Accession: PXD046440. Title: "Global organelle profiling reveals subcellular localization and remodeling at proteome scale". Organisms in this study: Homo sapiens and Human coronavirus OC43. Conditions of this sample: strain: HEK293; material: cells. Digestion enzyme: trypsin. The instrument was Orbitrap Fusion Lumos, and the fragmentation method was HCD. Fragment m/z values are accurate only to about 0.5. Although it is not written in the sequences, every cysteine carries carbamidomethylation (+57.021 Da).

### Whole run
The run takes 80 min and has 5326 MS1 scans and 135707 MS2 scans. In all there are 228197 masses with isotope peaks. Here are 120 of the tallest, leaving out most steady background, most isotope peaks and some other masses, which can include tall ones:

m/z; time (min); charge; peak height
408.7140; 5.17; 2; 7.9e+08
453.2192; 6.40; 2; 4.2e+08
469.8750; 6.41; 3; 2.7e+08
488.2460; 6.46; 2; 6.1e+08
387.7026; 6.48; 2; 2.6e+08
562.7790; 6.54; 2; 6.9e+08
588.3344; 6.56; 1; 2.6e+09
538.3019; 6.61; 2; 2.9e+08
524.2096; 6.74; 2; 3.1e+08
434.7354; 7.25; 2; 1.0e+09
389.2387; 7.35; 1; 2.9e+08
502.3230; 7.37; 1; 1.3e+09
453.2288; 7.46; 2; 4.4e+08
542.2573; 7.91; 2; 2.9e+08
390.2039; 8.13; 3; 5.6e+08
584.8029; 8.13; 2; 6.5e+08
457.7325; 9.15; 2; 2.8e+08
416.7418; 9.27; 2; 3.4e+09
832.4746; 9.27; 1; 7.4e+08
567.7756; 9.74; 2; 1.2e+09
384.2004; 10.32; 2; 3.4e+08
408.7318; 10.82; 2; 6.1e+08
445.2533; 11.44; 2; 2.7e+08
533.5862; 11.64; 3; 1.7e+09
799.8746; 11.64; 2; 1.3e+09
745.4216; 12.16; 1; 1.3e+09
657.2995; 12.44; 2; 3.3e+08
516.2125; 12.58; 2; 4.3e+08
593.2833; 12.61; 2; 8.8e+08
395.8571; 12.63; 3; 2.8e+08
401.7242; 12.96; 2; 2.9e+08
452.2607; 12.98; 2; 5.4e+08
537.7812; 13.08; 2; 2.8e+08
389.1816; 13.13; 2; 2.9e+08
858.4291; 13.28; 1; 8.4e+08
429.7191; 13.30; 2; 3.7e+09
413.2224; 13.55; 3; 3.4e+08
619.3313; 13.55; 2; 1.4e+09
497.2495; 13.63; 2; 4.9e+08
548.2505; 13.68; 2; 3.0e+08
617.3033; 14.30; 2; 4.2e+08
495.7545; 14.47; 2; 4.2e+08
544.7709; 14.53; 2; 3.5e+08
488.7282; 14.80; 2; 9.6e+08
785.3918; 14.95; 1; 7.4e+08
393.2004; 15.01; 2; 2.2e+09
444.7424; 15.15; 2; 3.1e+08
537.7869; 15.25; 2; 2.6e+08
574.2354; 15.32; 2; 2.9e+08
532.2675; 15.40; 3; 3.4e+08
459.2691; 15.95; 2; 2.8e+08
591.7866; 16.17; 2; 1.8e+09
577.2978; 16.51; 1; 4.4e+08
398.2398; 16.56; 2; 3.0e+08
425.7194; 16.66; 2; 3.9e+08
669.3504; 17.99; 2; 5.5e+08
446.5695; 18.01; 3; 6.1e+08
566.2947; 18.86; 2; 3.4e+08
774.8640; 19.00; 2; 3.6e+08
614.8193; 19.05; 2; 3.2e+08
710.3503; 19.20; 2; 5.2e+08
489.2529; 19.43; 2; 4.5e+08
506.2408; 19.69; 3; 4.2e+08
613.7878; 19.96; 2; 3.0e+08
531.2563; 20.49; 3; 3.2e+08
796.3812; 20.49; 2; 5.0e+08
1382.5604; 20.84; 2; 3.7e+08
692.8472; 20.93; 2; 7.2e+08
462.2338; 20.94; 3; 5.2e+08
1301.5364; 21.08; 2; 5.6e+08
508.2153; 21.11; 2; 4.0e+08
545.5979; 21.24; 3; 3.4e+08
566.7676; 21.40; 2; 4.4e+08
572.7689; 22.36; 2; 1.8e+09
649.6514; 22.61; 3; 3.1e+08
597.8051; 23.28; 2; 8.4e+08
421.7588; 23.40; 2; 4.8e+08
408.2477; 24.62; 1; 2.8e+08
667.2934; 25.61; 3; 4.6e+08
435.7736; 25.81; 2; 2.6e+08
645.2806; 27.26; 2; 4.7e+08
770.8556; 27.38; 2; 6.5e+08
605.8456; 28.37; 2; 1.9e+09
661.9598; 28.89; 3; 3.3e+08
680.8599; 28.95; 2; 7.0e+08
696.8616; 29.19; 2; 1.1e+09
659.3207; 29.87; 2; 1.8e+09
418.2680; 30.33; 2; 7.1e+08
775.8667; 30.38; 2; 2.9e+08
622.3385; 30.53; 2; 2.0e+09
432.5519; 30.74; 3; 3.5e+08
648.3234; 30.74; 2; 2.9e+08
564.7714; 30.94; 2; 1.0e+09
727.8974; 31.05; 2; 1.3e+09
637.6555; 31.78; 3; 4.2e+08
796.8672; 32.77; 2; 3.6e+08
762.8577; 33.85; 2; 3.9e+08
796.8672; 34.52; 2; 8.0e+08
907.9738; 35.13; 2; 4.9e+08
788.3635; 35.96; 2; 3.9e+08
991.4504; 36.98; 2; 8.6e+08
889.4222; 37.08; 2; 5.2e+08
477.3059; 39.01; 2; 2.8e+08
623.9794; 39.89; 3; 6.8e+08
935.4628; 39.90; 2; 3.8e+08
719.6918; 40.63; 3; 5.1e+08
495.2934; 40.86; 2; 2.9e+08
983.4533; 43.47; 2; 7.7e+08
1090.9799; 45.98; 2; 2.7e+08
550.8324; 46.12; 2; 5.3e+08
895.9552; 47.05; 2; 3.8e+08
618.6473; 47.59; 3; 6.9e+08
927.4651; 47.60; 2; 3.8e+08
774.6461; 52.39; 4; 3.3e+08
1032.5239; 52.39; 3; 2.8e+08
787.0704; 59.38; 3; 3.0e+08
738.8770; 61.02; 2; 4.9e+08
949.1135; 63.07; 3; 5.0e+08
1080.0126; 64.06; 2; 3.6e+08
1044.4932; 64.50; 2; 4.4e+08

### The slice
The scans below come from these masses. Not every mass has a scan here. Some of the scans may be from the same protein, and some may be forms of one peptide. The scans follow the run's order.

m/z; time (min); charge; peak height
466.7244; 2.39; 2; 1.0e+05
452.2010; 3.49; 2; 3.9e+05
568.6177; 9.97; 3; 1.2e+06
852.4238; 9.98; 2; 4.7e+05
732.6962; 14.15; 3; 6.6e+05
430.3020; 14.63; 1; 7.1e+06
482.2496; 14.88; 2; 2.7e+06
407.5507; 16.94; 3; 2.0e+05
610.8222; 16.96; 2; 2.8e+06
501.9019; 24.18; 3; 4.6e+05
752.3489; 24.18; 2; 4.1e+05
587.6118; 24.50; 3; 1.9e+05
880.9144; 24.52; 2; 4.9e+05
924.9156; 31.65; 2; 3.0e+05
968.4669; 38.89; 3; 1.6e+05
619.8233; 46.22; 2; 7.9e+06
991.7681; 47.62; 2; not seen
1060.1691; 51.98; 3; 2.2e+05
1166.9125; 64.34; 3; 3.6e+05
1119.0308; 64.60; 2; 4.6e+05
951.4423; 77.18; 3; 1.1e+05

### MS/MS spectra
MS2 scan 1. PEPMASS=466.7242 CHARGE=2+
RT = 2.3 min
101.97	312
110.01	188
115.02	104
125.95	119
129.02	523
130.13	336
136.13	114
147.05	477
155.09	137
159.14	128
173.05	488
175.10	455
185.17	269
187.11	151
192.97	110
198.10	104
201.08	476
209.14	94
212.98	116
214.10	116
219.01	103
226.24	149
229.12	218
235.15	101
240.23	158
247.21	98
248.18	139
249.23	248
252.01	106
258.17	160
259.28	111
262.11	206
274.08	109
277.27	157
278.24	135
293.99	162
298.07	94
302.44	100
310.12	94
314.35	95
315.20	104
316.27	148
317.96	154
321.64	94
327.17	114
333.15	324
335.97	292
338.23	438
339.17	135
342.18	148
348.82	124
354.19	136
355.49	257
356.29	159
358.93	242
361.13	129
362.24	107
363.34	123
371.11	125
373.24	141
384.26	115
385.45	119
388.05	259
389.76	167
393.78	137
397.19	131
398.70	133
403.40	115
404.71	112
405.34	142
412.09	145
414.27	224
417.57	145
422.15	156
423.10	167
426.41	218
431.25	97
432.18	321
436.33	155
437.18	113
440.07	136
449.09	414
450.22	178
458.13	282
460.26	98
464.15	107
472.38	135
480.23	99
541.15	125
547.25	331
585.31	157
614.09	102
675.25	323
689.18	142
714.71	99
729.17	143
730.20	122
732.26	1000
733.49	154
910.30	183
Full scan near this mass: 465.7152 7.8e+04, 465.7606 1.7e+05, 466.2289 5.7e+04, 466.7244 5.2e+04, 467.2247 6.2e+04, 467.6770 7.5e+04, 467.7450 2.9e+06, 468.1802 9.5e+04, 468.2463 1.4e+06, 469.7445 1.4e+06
Assignment: AEGQDVASR
Posterior probability: 0.99
Other contenders: nothing close
Peak labels:
ion	m/z
a(2)	173.05
y(1)	175.10
b(2)	201.08
b(3)	258.17
y(2)	262.11
y(3)	333.15
y(6)++	338.23
y(4)	432.18
y(5)	547.25
y(6)	675.25
y(7)	732.26

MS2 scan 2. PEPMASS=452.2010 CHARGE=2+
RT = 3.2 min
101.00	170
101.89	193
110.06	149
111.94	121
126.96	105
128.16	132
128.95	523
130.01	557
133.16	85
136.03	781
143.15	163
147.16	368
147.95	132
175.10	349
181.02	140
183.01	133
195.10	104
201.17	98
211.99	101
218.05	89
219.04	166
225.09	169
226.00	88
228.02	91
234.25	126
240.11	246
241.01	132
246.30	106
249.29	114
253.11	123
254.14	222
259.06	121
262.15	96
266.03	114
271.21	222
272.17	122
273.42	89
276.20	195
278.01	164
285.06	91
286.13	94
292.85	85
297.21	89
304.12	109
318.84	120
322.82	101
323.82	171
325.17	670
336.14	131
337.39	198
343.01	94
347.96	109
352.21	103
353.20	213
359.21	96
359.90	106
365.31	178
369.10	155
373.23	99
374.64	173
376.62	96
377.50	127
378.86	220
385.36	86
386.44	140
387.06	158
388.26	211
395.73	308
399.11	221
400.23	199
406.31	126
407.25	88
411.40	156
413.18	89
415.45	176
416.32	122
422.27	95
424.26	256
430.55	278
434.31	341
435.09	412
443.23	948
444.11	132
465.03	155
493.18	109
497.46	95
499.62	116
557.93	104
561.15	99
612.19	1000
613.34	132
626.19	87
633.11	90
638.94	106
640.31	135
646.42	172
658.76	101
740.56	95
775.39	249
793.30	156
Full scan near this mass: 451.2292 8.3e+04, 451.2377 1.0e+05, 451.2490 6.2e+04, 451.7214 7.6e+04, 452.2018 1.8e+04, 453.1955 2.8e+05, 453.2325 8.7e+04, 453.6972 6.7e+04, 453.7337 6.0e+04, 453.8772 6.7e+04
Assignment: unidentified

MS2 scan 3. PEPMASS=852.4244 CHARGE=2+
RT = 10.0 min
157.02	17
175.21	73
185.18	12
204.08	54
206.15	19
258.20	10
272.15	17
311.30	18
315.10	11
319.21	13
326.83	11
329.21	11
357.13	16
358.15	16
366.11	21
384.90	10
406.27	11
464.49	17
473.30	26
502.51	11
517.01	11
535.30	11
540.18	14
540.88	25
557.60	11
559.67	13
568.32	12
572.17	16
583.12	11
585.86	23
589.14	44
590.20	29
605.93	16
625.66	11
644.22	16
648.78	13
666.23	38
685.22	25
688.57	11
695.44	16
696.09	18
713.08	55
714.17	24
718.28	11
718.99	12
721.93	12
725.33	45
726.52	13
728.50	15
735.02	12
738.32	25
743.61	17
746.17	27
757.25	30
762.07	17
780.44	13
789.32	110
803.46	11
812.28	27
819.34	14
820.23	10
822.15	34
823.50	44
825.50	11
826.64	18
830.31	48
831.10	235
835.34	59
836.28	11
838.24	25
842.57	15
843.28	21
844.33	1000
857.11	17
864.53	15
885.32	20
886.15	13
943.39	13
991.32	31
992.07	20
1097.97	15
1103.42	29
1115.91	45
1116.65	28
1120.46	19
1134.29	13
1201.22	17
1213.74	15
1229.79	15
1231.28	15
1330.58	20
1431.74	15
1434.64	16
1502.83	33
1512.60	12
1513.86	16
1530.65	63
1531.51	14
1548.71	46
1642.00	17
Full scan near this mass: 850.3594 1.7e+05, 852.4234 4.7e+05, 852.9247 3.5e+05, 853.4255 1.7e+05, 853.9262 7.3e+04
Assignment: RNNSLQTATENTQAR
Posterior probability: 0.98
Other contenders: nothing close
Peak labels:
ion	m/z
y(1)	175.21
y(5)	589.14
a(6)	685.22
b(6)	713.08
b(6) isotope	714.17
precursor-H2O++	843.28
precursor-NH3++	844.33
y(9)	991.32
b(12)	1330.58
y(14)-NH3	1530.65
y(14)-NH3 isotope	1531.51

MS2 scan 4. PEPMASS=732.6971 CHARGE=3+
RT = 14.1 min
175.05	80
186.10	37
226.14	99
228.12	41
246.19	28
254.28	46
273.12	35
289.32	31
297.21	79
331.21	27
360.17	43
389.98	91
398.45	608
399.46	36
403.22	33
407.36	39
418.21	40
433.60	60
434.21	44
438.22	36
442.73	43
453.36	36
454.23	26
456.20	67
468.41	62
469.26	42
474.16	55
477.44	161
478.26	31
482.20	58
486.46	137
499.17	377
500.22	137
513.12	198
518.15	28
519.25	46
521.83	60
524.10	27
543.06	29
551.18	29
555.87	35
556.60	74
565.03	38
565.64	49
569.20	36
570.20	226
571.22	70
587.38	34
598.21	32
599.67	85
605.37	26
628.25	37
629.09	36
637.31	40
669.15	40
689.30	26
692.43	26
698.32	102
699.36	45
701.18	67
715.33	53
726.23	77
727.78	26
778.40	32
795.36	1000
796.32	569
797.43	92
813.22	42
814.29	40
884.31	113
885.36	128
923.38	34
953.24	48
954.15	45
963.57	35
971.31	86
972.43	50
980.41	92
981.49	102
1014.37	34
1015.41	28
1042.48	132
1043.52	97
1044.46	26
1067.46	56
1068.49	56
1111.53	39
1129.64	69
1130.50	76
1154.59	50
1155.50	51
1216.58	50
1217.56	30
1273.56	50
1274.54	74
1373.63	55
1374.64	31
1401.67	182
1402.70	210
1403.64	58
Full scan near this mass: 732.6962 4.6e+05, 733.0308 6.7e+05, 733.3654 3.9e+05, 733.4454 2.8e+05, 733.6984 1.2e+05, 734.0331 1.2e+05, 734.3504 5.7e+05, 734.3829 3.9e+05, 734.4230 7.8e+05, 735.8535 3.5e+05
Assignment: RPSQEQSASASSGQPQAPLNR
Posterior probability: 0.99
Other contenders: nothing close
Peak labels:
ion	m/z
y(1)	175.05
a(2) or b(4)-H2O++	226.14
y(7)++	398.45
y(4)-NH3	482.20
b(9)++	486.46
y(4)	499.17
y(4) isotope	500.22
b(10)-NH3++ or b(10)-H2O++	513.12
y(5) or a(5)	570.20
b(5)	598.21
b(12)-H2O++	599.67
b(13)++	637.31
y(6)	698.32
y(6) isotope	699.36
b(14)++	701.18
b(6)	726.23
y(7)	795.36
y(7) isotope	796.32
b(7)	813.22
b(8)	884.31
y(8)	923.38
b(9)	971.31
b(9) isotope	972.43
y(9)	980.41
b(10)	1042.48
b(10) isotope	1043.52
y(10)	1067.46
y(11)	1154.59
b(12)	1216.58
b(12) isotope	1217.56
b(13)	1273.56
b(14)	1401.67

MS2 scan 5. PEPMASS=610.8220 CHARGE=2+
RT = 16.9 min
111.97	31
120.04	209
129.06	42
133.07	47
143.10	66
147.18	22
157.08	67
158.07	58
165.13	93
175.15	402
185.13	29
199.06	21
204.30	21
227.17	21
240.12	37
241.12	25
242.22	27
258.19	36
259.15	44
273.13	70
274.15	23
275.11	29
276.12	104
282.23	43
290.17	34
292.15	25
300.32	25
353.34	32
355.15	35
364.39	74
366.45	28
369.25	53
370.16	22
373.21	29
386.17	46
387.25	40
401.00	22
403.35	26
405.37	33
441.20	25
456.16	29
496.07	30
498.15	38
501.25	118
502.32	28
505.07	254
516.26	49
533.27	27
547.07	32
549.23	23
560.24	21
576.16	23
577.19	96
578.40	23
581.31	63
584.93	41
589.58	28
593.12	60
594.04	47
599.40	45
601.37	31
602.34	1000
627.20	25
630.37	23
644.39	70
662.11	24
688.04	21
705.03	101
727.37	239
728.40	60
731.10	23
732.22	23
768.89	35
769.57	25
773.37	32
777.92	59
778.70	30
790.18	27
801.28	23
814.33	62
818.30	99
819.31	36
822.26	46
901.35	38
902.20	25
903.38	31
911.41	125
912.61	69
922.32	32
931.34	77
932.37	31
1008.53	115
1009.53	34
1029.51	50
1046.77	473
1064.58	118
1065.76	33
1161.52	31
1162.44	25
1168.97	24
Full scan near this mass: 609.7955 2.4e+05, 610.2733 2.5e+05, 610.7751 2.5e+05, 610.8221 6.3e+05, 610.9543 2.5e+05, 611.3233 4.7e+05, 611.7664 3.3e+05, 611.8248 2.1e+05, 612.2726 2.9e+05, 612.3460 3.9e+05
Assignment: RYQEQLLDR
Posterior probability: 0.99
Other contenders: nothing close
Peak labels:
ion	m/z
a(1)	129.06
y(1)-H2O	157.08
y(1)	175.15
y(2)-NH3	273.13
y(2)	290.17
a(2)	292.15
y(3)-NH3	386.17
y(3)	403.35
y(4)	516.26
b(4)-NH3	560.24
b(4)	577.19
y(5)	644.39
b(5)	705.03
y(6)	773.37
b(6)-NH3	801.28
b(6)	818.30
b(6) isotope	819.31
y(7)	901.35
y(7) isotope	902.20
b(7)	931.34
b(7) isotope	932.37
b(8)-NH3	1029.51
b(8)	1046.77
y(8)	1064.58
y(8) isotope	1065.76

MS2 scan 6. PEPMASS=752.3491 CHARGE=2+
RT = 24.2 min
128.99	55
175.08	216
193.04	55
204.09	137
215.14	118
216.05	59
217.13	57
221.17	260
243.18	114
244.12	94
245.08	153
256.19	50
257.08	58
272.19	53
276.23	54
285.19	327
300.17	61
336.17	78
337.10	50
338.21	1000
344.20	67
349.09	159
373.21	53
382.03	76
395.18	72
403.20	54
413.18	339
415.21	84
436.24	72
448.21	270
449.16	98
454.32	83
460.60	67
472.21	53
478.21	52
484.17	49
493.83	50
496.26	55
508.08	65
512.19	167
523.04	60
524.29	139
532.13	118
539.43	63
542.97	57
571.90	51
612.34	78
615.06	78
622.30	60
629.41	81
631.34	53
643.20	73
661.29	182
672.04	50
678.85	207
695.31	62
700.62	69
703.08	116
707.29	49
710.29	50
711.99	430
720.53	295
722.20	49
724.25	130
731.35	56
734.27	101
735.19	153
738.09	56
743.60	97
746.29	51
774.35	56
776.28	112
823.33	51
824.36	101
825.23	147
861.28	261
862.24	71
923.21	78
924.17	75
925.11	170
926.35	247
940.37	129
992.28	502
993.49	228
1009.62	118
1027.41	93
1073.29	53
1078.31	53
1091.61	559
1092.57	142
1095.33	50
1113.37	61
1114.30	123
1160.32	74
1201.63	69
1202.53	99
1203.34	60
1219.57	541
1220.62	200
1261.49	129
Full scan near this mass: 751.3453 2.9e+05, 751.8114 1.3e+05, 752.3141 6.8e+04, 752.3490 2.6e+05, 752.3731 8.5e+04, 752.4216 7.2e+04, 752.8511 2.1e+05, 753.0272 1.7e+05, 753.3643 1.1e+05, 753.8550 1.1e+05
Assignment: M(ox)HQVMSIEEVER
Posterior probability: 0.99
Other contenders: nothing close
Peak labels:
ion	m/z
y(1)	175.08
a(2)	257.08
b(2)	285.19
b(3)-H2O	395.18
y(3)	403.20
b(3)	413.18
a(4)	484.17
b(4)	512.19
y(4)	532.13
b(5)	643.20
y(5)	661.29
y(11)++	678.85
precursor-H2O++	743.60
y(6)	774.35
y(7)	861.28
y(7) isotope	862.24
y(8)	992.28
y(9)	1091.61
y(9) isotope	1092.57
y(10)-H2O	1201.63
y(10)-NH3	1202.53
y(10)-NH3 isotope	1203.34
y(10)	1219.57
y(10) isotope	1220.62

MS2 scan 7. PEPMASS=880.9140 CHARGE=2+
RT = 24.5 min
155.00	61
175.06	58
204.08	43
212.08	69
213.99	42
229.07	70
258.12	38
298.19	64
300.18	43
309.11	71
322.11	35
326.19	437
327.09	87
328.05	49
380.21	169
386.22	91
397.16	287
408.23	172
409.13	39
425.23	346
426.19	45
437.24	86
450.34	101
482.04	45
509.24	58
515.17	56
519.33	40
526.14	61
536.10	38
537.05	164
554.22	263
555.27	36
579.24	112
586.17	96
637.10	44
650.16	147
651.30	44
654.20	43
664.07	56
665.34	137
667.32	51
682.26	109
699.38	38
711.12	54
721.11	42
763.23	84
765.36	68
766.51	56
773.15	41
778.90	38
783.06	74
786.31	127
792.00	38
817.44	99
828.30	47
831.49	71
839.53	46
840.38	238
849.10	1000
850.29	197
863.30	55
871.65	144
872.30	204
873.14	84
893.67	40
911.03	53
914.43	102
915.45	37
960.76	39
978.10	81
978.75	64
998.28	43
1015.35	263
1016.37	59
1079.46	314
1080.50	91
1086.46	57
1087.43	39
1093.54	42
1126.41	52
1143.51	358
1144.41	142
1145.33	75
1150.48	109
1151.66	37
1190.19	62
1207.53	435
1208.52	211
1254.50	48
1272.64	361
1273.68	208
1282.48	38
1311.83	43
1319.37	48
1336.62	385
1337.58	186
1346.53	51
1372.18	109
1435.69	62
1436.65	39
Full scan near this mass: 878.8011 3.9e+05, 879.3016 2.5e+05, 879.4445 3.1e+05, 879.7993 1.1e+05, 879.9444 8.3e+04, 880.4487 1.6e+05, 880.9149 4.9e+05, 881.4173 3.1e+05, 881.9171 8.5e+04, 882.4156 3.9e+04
Assignment: PGGNVEGATQSLAEQM(ox)R
Posterior probability: 0.99
Other contenders: nothing close
Peak labels:
ion	m/z
b(2)	155.00
y(1)	175.06
b(3)	212.08
a(4)	298.19
b(4)-NH3	309.11
y(2)	322.11
b(4)	326.19
a(5)	397.16
b(5)-NH3	408.23
b(5)-NH3 isotope	409.13
b(5)	425.23
b(5) isotope	426.19
y(3)	450.34
a(6)	526.14
b(6)-NH3	537.05
b(6)	554.22
b(6) isotope	555.27
y(4)	579.24
y(5)	650.16
y(5) isotope	651.30
b(8)-NH3	665.34
b(8)	682.26
y(6)	763.23
b(9)-H2O	765.36
b(11)	998.28
y(9)	1079.46
y(9) isotope	1080.50
b(12)-H2O	1093.54
y(10)	1150.48
y(10) isotope	1151.66
y(11)	1207.53
y(11) isotope	1208.52
y(12)	1336.62
y(12) isotope	1337.58
y(13)	1435.69
y(13) isotope	1436.65

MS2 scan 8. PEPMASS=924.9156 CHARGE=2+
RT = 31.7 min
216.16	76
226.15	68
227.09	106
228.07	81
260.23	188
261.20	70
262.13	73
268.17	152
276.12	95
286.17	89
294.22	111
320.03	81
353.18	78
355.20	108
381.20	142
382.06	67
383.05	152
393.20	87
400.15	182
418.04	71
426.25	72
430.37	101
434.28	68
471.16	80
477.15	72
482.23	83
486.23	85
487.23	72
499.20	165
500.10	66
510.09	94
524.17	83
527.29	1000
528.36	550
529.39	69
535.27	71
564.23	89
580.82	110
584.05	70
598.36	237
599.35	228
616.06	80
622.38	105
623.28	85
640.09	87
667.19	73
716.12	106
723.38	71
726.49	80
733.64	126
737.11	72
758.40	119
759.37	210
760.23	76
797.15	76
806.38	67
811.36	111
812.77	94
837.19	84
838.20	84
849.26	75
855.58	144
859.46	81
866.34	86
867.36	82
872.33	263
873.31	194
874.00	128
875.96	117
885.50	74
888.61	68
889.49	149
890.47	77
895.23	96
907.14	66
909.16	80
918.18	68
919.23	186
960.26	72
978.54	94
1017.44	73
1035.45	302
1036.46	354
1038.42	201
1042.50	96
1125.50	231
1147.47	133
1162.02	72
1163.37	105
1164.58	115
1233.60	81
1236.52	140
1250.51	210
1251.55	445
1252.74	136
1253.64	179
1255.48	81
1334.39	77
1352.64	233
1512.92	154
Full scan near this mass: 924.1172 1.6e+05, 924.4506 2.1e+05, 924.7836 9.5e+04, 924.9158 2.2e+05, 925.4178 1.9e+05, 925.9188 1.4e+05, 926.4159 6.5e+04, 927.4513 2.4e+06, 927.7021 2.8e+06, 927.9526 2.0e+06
Assignment: SSYGGM(ox)SQYNCAPGLLK
Posterior probability: 0.99
Other contenders: nothing close
Peak labels:
ion	m/z
y(2)	260.23
b(3)-H2O	320.03
y(3)-H2O	355.20
y(4)	430.37
b(5)-H2O	434.28
y(5)	527.29
y(6)	598.36
y(7)	758.40
b(8)-NH3	797.15
y(8)	872.33
b(9)-NH3	960.26
y(9)-H2O	1017.44
y(9)	1035.45
y(10)	1163.37
y(11)	1250.51
b(11)	1251.55
b(11) isotope	1252.74

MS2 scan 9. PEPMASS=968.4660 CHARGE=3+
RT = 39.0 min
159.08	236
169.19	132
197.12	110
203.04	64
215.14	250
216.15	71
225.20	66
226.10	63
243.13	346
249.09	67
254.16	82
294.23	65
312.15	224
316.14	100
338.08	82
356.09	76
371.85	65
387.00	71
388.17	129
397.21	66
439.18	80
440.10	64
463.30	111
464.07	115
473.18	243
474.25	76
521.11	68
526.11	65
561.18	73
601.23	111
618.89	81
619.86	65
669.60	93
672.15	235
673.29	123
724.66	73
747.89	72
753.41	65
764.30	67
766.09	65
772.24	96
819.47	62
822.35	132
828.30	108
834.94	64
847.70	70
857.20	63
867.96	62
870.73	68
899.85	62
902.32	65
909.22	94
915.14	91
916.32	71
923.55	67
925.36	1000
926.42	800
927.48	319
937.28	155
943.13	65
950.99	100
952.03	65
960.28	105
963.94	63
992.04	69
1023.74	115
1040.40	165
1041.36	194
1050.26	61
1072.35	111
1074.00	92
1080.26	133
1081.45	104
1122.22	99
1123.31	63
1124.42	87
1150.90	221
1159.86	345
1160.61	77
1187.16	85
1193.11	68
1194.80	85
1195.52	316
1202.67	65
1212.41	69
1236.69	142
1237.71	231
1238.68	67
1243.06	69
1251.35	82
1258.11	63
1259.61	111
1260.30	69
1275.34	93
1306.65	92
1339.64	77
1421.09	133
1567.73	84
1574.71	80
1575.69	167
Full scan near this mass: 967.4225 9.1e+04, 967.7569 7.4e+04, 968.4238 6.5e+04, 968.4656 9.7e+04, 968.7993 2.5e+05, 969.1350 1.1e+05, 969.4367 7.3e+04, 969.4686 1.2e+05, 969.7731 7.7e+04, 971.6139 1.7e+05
Assignment: ELLTSDSPPHNDIM(ox)TPVDPGVAQPNSR
Posterior probability: 0.99
Other contenders: nothing close
Peak labels:
ion	m/z
a(2)	215.14
b(2)	243.13
b(3)-H2O	338.08
b(3)	356.09
b(4)-H2O	439.18
y(9)++	463.30
y(4)	473.18
y(4) isotope	474.25
b(5)-H2O	526.11
y(5)	601.23
y(12)++	618.89
y(13)++	669.60
y(6)	672.15
y(6) isotope	673.29
y(7)-H2O	753.41
y(8)	828.30
y(9)	925.36
y(10)	1040.40
y(12)	1236.69
b(12)	1306.65

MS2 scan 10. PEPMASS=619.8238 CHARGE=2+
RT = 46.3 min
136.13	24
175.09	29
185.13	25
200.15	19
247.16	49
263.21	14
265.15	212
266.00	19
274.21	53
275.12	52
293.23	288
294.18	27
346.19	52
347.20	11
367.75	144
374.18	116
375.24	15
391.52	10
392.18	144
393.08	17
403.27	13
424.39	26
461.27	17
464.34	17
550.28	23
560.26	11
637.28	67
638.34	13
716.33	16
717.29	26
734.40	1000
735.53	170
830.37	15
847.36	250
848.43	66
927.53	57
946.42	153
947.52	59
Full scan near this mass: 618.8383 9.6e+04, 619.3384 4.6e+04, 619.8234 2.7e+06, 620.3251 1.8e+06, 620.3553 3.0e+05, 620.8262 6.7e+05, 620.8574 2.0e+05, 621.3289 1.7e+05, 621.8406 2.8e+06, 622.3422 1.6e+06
Assignment: unidentified

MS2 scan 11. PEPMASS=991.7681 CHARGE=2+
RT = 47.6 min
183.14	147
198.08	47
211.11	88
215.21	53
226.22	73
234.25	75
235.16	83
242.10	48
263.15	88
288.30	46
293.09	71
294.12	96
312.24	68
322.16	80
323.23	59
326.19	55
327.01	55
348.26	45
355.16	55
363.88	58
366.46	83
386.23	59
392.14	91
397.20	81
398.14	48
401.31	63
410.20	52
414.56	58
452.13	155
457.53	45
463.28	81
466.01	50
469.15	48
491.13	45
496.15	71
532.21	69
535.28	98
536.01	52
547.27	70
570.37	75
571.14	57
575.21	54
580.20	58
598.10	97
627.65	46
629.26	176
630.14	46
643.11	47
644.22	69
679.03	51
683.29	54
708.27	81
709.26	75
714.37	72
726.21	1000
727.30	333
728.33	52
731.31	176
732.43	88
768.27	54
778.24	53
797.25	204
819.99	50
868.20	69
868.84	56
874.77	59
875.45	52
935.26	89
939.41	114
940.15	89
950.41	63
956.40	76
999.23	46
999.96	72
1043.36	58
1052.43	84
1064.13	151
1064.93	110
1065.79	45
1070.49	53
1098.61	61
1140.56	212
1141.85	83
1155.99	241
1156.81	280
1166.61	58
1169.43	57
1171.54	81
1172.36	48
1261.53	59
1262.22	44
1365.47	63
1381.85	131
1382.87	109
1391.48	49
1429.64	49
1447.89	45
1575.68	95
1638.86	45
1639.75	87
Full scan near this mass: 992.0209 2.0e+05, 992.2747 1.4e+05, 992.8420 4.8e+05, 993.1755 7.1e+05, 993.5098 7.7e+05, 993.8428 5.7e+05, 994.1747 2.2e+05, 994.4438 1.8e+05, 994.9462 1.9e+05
Assignment: not identified

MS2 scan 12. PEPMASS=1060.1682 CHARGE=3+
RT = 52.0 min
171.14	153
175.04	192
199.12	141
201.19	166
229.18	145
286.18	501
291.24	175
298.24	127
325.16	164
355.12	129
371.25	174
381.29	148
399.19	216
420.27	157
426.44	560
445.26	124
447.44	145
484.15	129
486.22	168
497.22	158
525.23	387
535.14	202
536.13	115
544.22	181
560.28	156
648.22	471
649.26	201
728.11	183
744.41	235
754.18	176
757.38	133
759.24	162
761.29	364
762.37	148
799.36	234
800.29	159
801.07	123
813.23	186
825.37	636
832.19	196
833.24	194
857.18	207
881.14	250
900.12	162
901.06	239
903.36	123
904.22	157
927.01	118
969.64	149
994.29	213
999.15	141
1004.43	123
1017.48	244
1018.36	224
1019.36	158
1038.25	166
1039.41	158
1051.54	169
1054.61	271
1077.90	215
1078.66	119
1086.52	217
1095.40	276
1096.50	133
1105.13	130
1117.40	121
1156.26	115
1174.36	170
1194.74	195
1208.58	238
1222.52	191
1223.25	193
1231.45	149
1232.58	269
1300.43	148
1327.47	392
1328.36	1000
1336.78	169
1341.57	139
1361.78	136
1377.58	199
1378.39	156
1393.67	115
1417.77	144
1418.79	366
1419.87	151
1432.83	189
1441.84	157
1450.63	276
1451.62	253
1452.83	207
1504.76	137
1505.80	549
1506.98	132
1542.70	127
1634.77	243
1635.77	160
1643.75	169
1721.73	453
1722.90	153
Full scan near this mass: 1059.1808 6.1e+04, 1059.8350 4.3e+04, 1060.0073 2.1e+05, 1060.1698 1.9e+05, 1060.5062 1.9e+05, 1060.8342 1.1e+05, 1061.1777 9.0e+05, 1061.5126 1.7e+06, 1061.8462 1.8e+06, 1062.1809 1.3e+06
Assignment: TPVQVPLPHPMQMSALGGYSSVSSCNGYGR as its M+1 isotope
Posterior probability: 0.98
Other contenders: nothing close
Peak labels:
ion	m/z
a(2)	171.14
y(1)	175.04
b(2)	199.12
b(3)	298.24
b(4)	426.44
b(5)	525.23
y(7)	813.23
y(18)++	927.01
b(9)	969.64
y(10)	1086.52
y(21)++	1105.13
y(23)++	1222.52
y(25)++	1327.47
y(13)	1393.67
y(14)	1450.63
y(14) isotope	1451.62
y(16)	1634.77
y(16) isotope	1635.77
y(17)	1721.73
y(17) isotope	1722.90

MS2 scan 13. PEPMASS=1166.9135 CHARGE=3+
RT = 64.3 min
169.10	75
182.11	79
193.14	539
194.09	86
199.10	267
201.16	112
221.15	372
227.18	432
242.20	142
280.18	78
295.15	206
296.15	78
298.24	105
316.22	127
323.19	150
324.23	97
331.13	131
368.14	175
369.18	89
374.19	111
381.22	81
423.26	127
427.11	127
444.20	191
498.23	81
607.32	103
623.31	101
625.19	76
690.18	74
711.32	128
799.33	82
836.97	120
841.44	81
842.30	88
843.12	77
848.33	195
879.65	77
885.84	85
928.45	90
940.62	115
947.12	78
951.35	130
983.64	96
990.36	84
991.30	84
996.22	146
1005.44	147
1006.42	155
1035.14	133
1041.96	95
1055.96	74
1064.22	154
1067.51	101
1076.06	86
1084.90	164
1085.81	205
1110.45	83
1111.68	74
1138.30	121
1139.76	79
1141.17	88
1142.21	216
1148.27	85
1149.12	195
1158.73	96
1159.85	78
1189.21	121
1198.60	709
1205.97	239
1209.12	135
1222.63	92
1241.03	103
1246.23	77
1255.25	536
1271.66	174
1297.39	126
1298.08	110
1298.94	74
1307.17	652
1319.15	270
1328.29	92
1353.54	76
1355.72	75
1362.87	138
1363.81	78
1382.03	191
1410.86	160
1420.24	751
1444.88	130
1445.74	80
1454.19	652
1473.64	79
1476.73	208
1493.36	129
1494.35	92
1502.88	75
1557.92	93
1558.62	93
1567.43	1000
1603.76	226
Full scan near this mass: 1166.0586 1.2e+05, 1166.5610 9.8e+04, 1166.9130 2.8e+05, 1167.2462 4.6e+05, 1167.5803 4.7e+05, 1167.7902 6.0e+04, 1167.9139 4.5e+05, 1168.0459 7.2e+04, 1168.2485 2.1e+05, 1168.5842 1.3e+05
Assignment: none found

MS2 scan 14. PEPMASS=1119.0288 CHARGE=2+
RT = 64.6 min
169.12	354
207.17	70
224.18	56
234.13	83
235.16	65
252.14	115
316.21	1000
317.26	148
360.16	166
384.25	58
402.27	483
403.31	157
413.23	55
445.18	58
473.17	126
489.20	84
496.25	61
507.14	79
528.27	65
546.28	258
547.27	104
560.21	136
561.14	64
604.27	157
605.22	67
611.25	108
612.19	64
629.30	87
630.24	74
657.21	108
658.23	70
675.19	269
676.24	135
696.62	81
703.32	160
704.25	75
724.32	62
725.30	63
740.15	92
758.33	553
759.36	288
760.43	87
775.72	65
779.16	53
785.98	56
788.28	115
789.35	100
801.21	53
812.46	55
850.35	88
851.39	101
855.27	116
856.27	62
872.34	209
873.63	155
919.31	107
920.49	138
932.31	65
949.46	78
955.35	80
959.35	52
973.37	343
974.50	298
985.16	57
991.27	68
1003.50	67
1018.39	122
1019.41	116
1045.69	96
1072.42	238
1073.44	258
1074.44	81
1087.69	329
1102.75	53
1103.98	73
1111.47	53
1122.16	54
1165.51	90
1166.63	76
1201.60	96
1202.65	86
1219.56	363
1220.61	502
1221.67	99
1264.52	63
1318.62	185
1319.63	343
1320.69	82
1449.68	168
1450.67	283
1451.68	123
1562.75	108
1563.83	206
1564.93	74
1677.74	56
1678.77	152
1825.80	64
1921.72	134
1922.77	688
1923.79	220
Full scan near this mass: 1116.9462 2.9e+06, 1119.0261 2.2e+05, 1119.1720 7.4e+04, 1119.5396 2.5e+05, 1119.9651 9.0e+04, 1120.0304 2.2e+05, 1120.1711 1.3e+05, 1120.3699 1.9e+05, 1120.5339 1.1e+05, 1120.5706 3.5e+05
Assignment: unknown

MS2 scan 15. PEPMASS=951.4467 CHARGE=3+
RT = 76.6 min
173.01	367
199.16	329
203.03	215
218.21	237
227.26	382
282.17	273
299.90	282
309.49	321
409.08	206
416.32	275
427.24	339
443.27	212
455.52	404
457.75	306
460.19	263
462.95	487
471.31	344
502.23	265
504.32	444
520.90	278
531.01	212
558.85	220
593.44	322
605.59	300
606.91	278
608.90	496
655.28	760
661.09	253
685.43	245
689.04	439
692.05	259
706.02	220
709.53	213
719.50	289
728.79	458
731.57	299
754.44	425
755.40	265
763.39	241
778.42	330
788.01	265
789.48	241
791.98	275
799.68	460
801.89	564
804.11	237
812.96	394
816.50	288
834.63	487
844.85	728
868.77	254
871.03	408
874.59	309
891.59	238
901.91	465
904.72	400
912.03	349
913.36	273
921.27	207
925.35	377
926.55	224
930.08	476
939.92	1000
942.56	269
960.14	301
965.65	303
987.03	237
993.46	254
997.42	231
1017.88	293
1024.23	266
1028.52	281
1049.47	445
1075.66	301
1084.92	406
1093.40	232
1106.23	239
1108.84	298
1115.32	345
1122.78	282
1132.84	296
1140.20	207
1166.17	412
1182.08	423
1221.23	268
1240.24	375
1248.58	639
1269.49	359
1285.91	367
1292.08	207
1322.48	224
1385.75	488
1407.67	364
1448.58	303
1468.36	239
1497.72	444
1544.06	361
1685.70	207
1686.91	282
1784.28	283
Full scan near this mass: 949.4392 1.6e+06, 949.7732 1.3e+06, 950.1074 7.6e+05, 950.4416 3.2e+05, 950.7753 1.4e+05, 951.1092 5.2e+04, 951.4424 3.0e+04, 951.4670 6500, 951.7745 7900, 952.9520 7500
Assignment: YQVLDGEM(ox)YPPSVEEAPVLM(ox)HYPR
Posterior probability: 0.90
Other contenders: nothing close
Peak labels:
ion	m/z
y(3)++	218.21
b(4)	504.32
b(10)++	606.91
y(5)	719.50
y(12)++	728.79
y(13)-H2O++	763.39
b(14)-H2O++	804.11
b(14)++	812.96
b(16)++ or y(7)-H2O	913.36
y(8)	1028.52
b(9)	1115.32

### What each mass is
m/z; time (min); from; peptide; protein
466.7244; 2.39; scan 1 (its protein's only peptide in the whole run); AEGQDVASR; FBXW8 (rests on one peptide)
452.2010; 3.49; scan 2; not assigned; -
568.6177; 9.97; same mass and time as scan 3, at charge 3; RNNSLQTATENTQAR; FKBP15
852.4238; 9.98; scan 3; RNNSLQTATENTQAR; FKBP15
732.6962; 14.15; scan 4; RPSQEQSASASSGQPQAPLNR; FKBP15
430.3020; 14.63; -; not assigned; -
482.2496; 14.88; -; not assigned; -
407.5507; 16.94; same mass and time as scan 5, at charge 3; RYQEQLLDR; CHMP6
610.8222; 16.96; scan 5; RYQEQLLDR; CHMP6
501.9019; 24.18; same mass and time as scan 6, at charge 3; M(ox)HQVMSIEEVER; CHMP6
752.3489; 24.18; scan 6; M(ox)HQVMSIEEVER; CHMP6
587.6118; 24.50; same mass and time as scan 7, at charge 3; PGGNVEGATQSLAEQM(ox)R; SQSTM1
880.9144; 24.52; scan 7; PGGNVEGATQSLAEQM(ox)R; SQSTM1
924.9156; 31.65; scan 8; SSYGGM(ox)SQYNCAPGLLK; FOXO1
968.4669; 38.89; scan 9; ELLTSDSPPHNDIM(ox)TPVDPGVAQPNSR; FOXO1
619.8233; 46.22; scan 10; not assigned; -
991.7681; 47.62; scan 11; not assigned; -
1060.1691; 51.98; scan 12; TPVQVPLPHPMQMSALGGYSSVSSCNGYGR as its M+1 isotope; FOXO1
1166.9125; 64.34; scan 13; not assigned; -
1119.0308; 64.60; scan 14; not assigned; -
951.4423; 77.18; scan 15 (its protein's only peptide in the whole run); YQVLDGEM(ox)YPPSVEEAPVLM(ox)HYPR; PTGS1 (rests on one peptide)

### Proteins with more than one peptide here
- Scans 3 and 4: 2 peptides of FK506-binding protein 15 (FKBP15, Q5T1M5). These scans cover residues 616-630 and 954-974 of its 1219 residues.
- Scans 5 and 6: 2 peptides of Charged multivesicular body protein 6 (CHMP6, Q96FZ7). These scans cover residues 68-76 and 114-125 of its 201 residues.
- Scans 8, 9 and 12: 3 peptides of Forkhead box protein O1 (FOXO1, Q12778). These scans cover residues 447-490 and 560-589 of its 655 residues.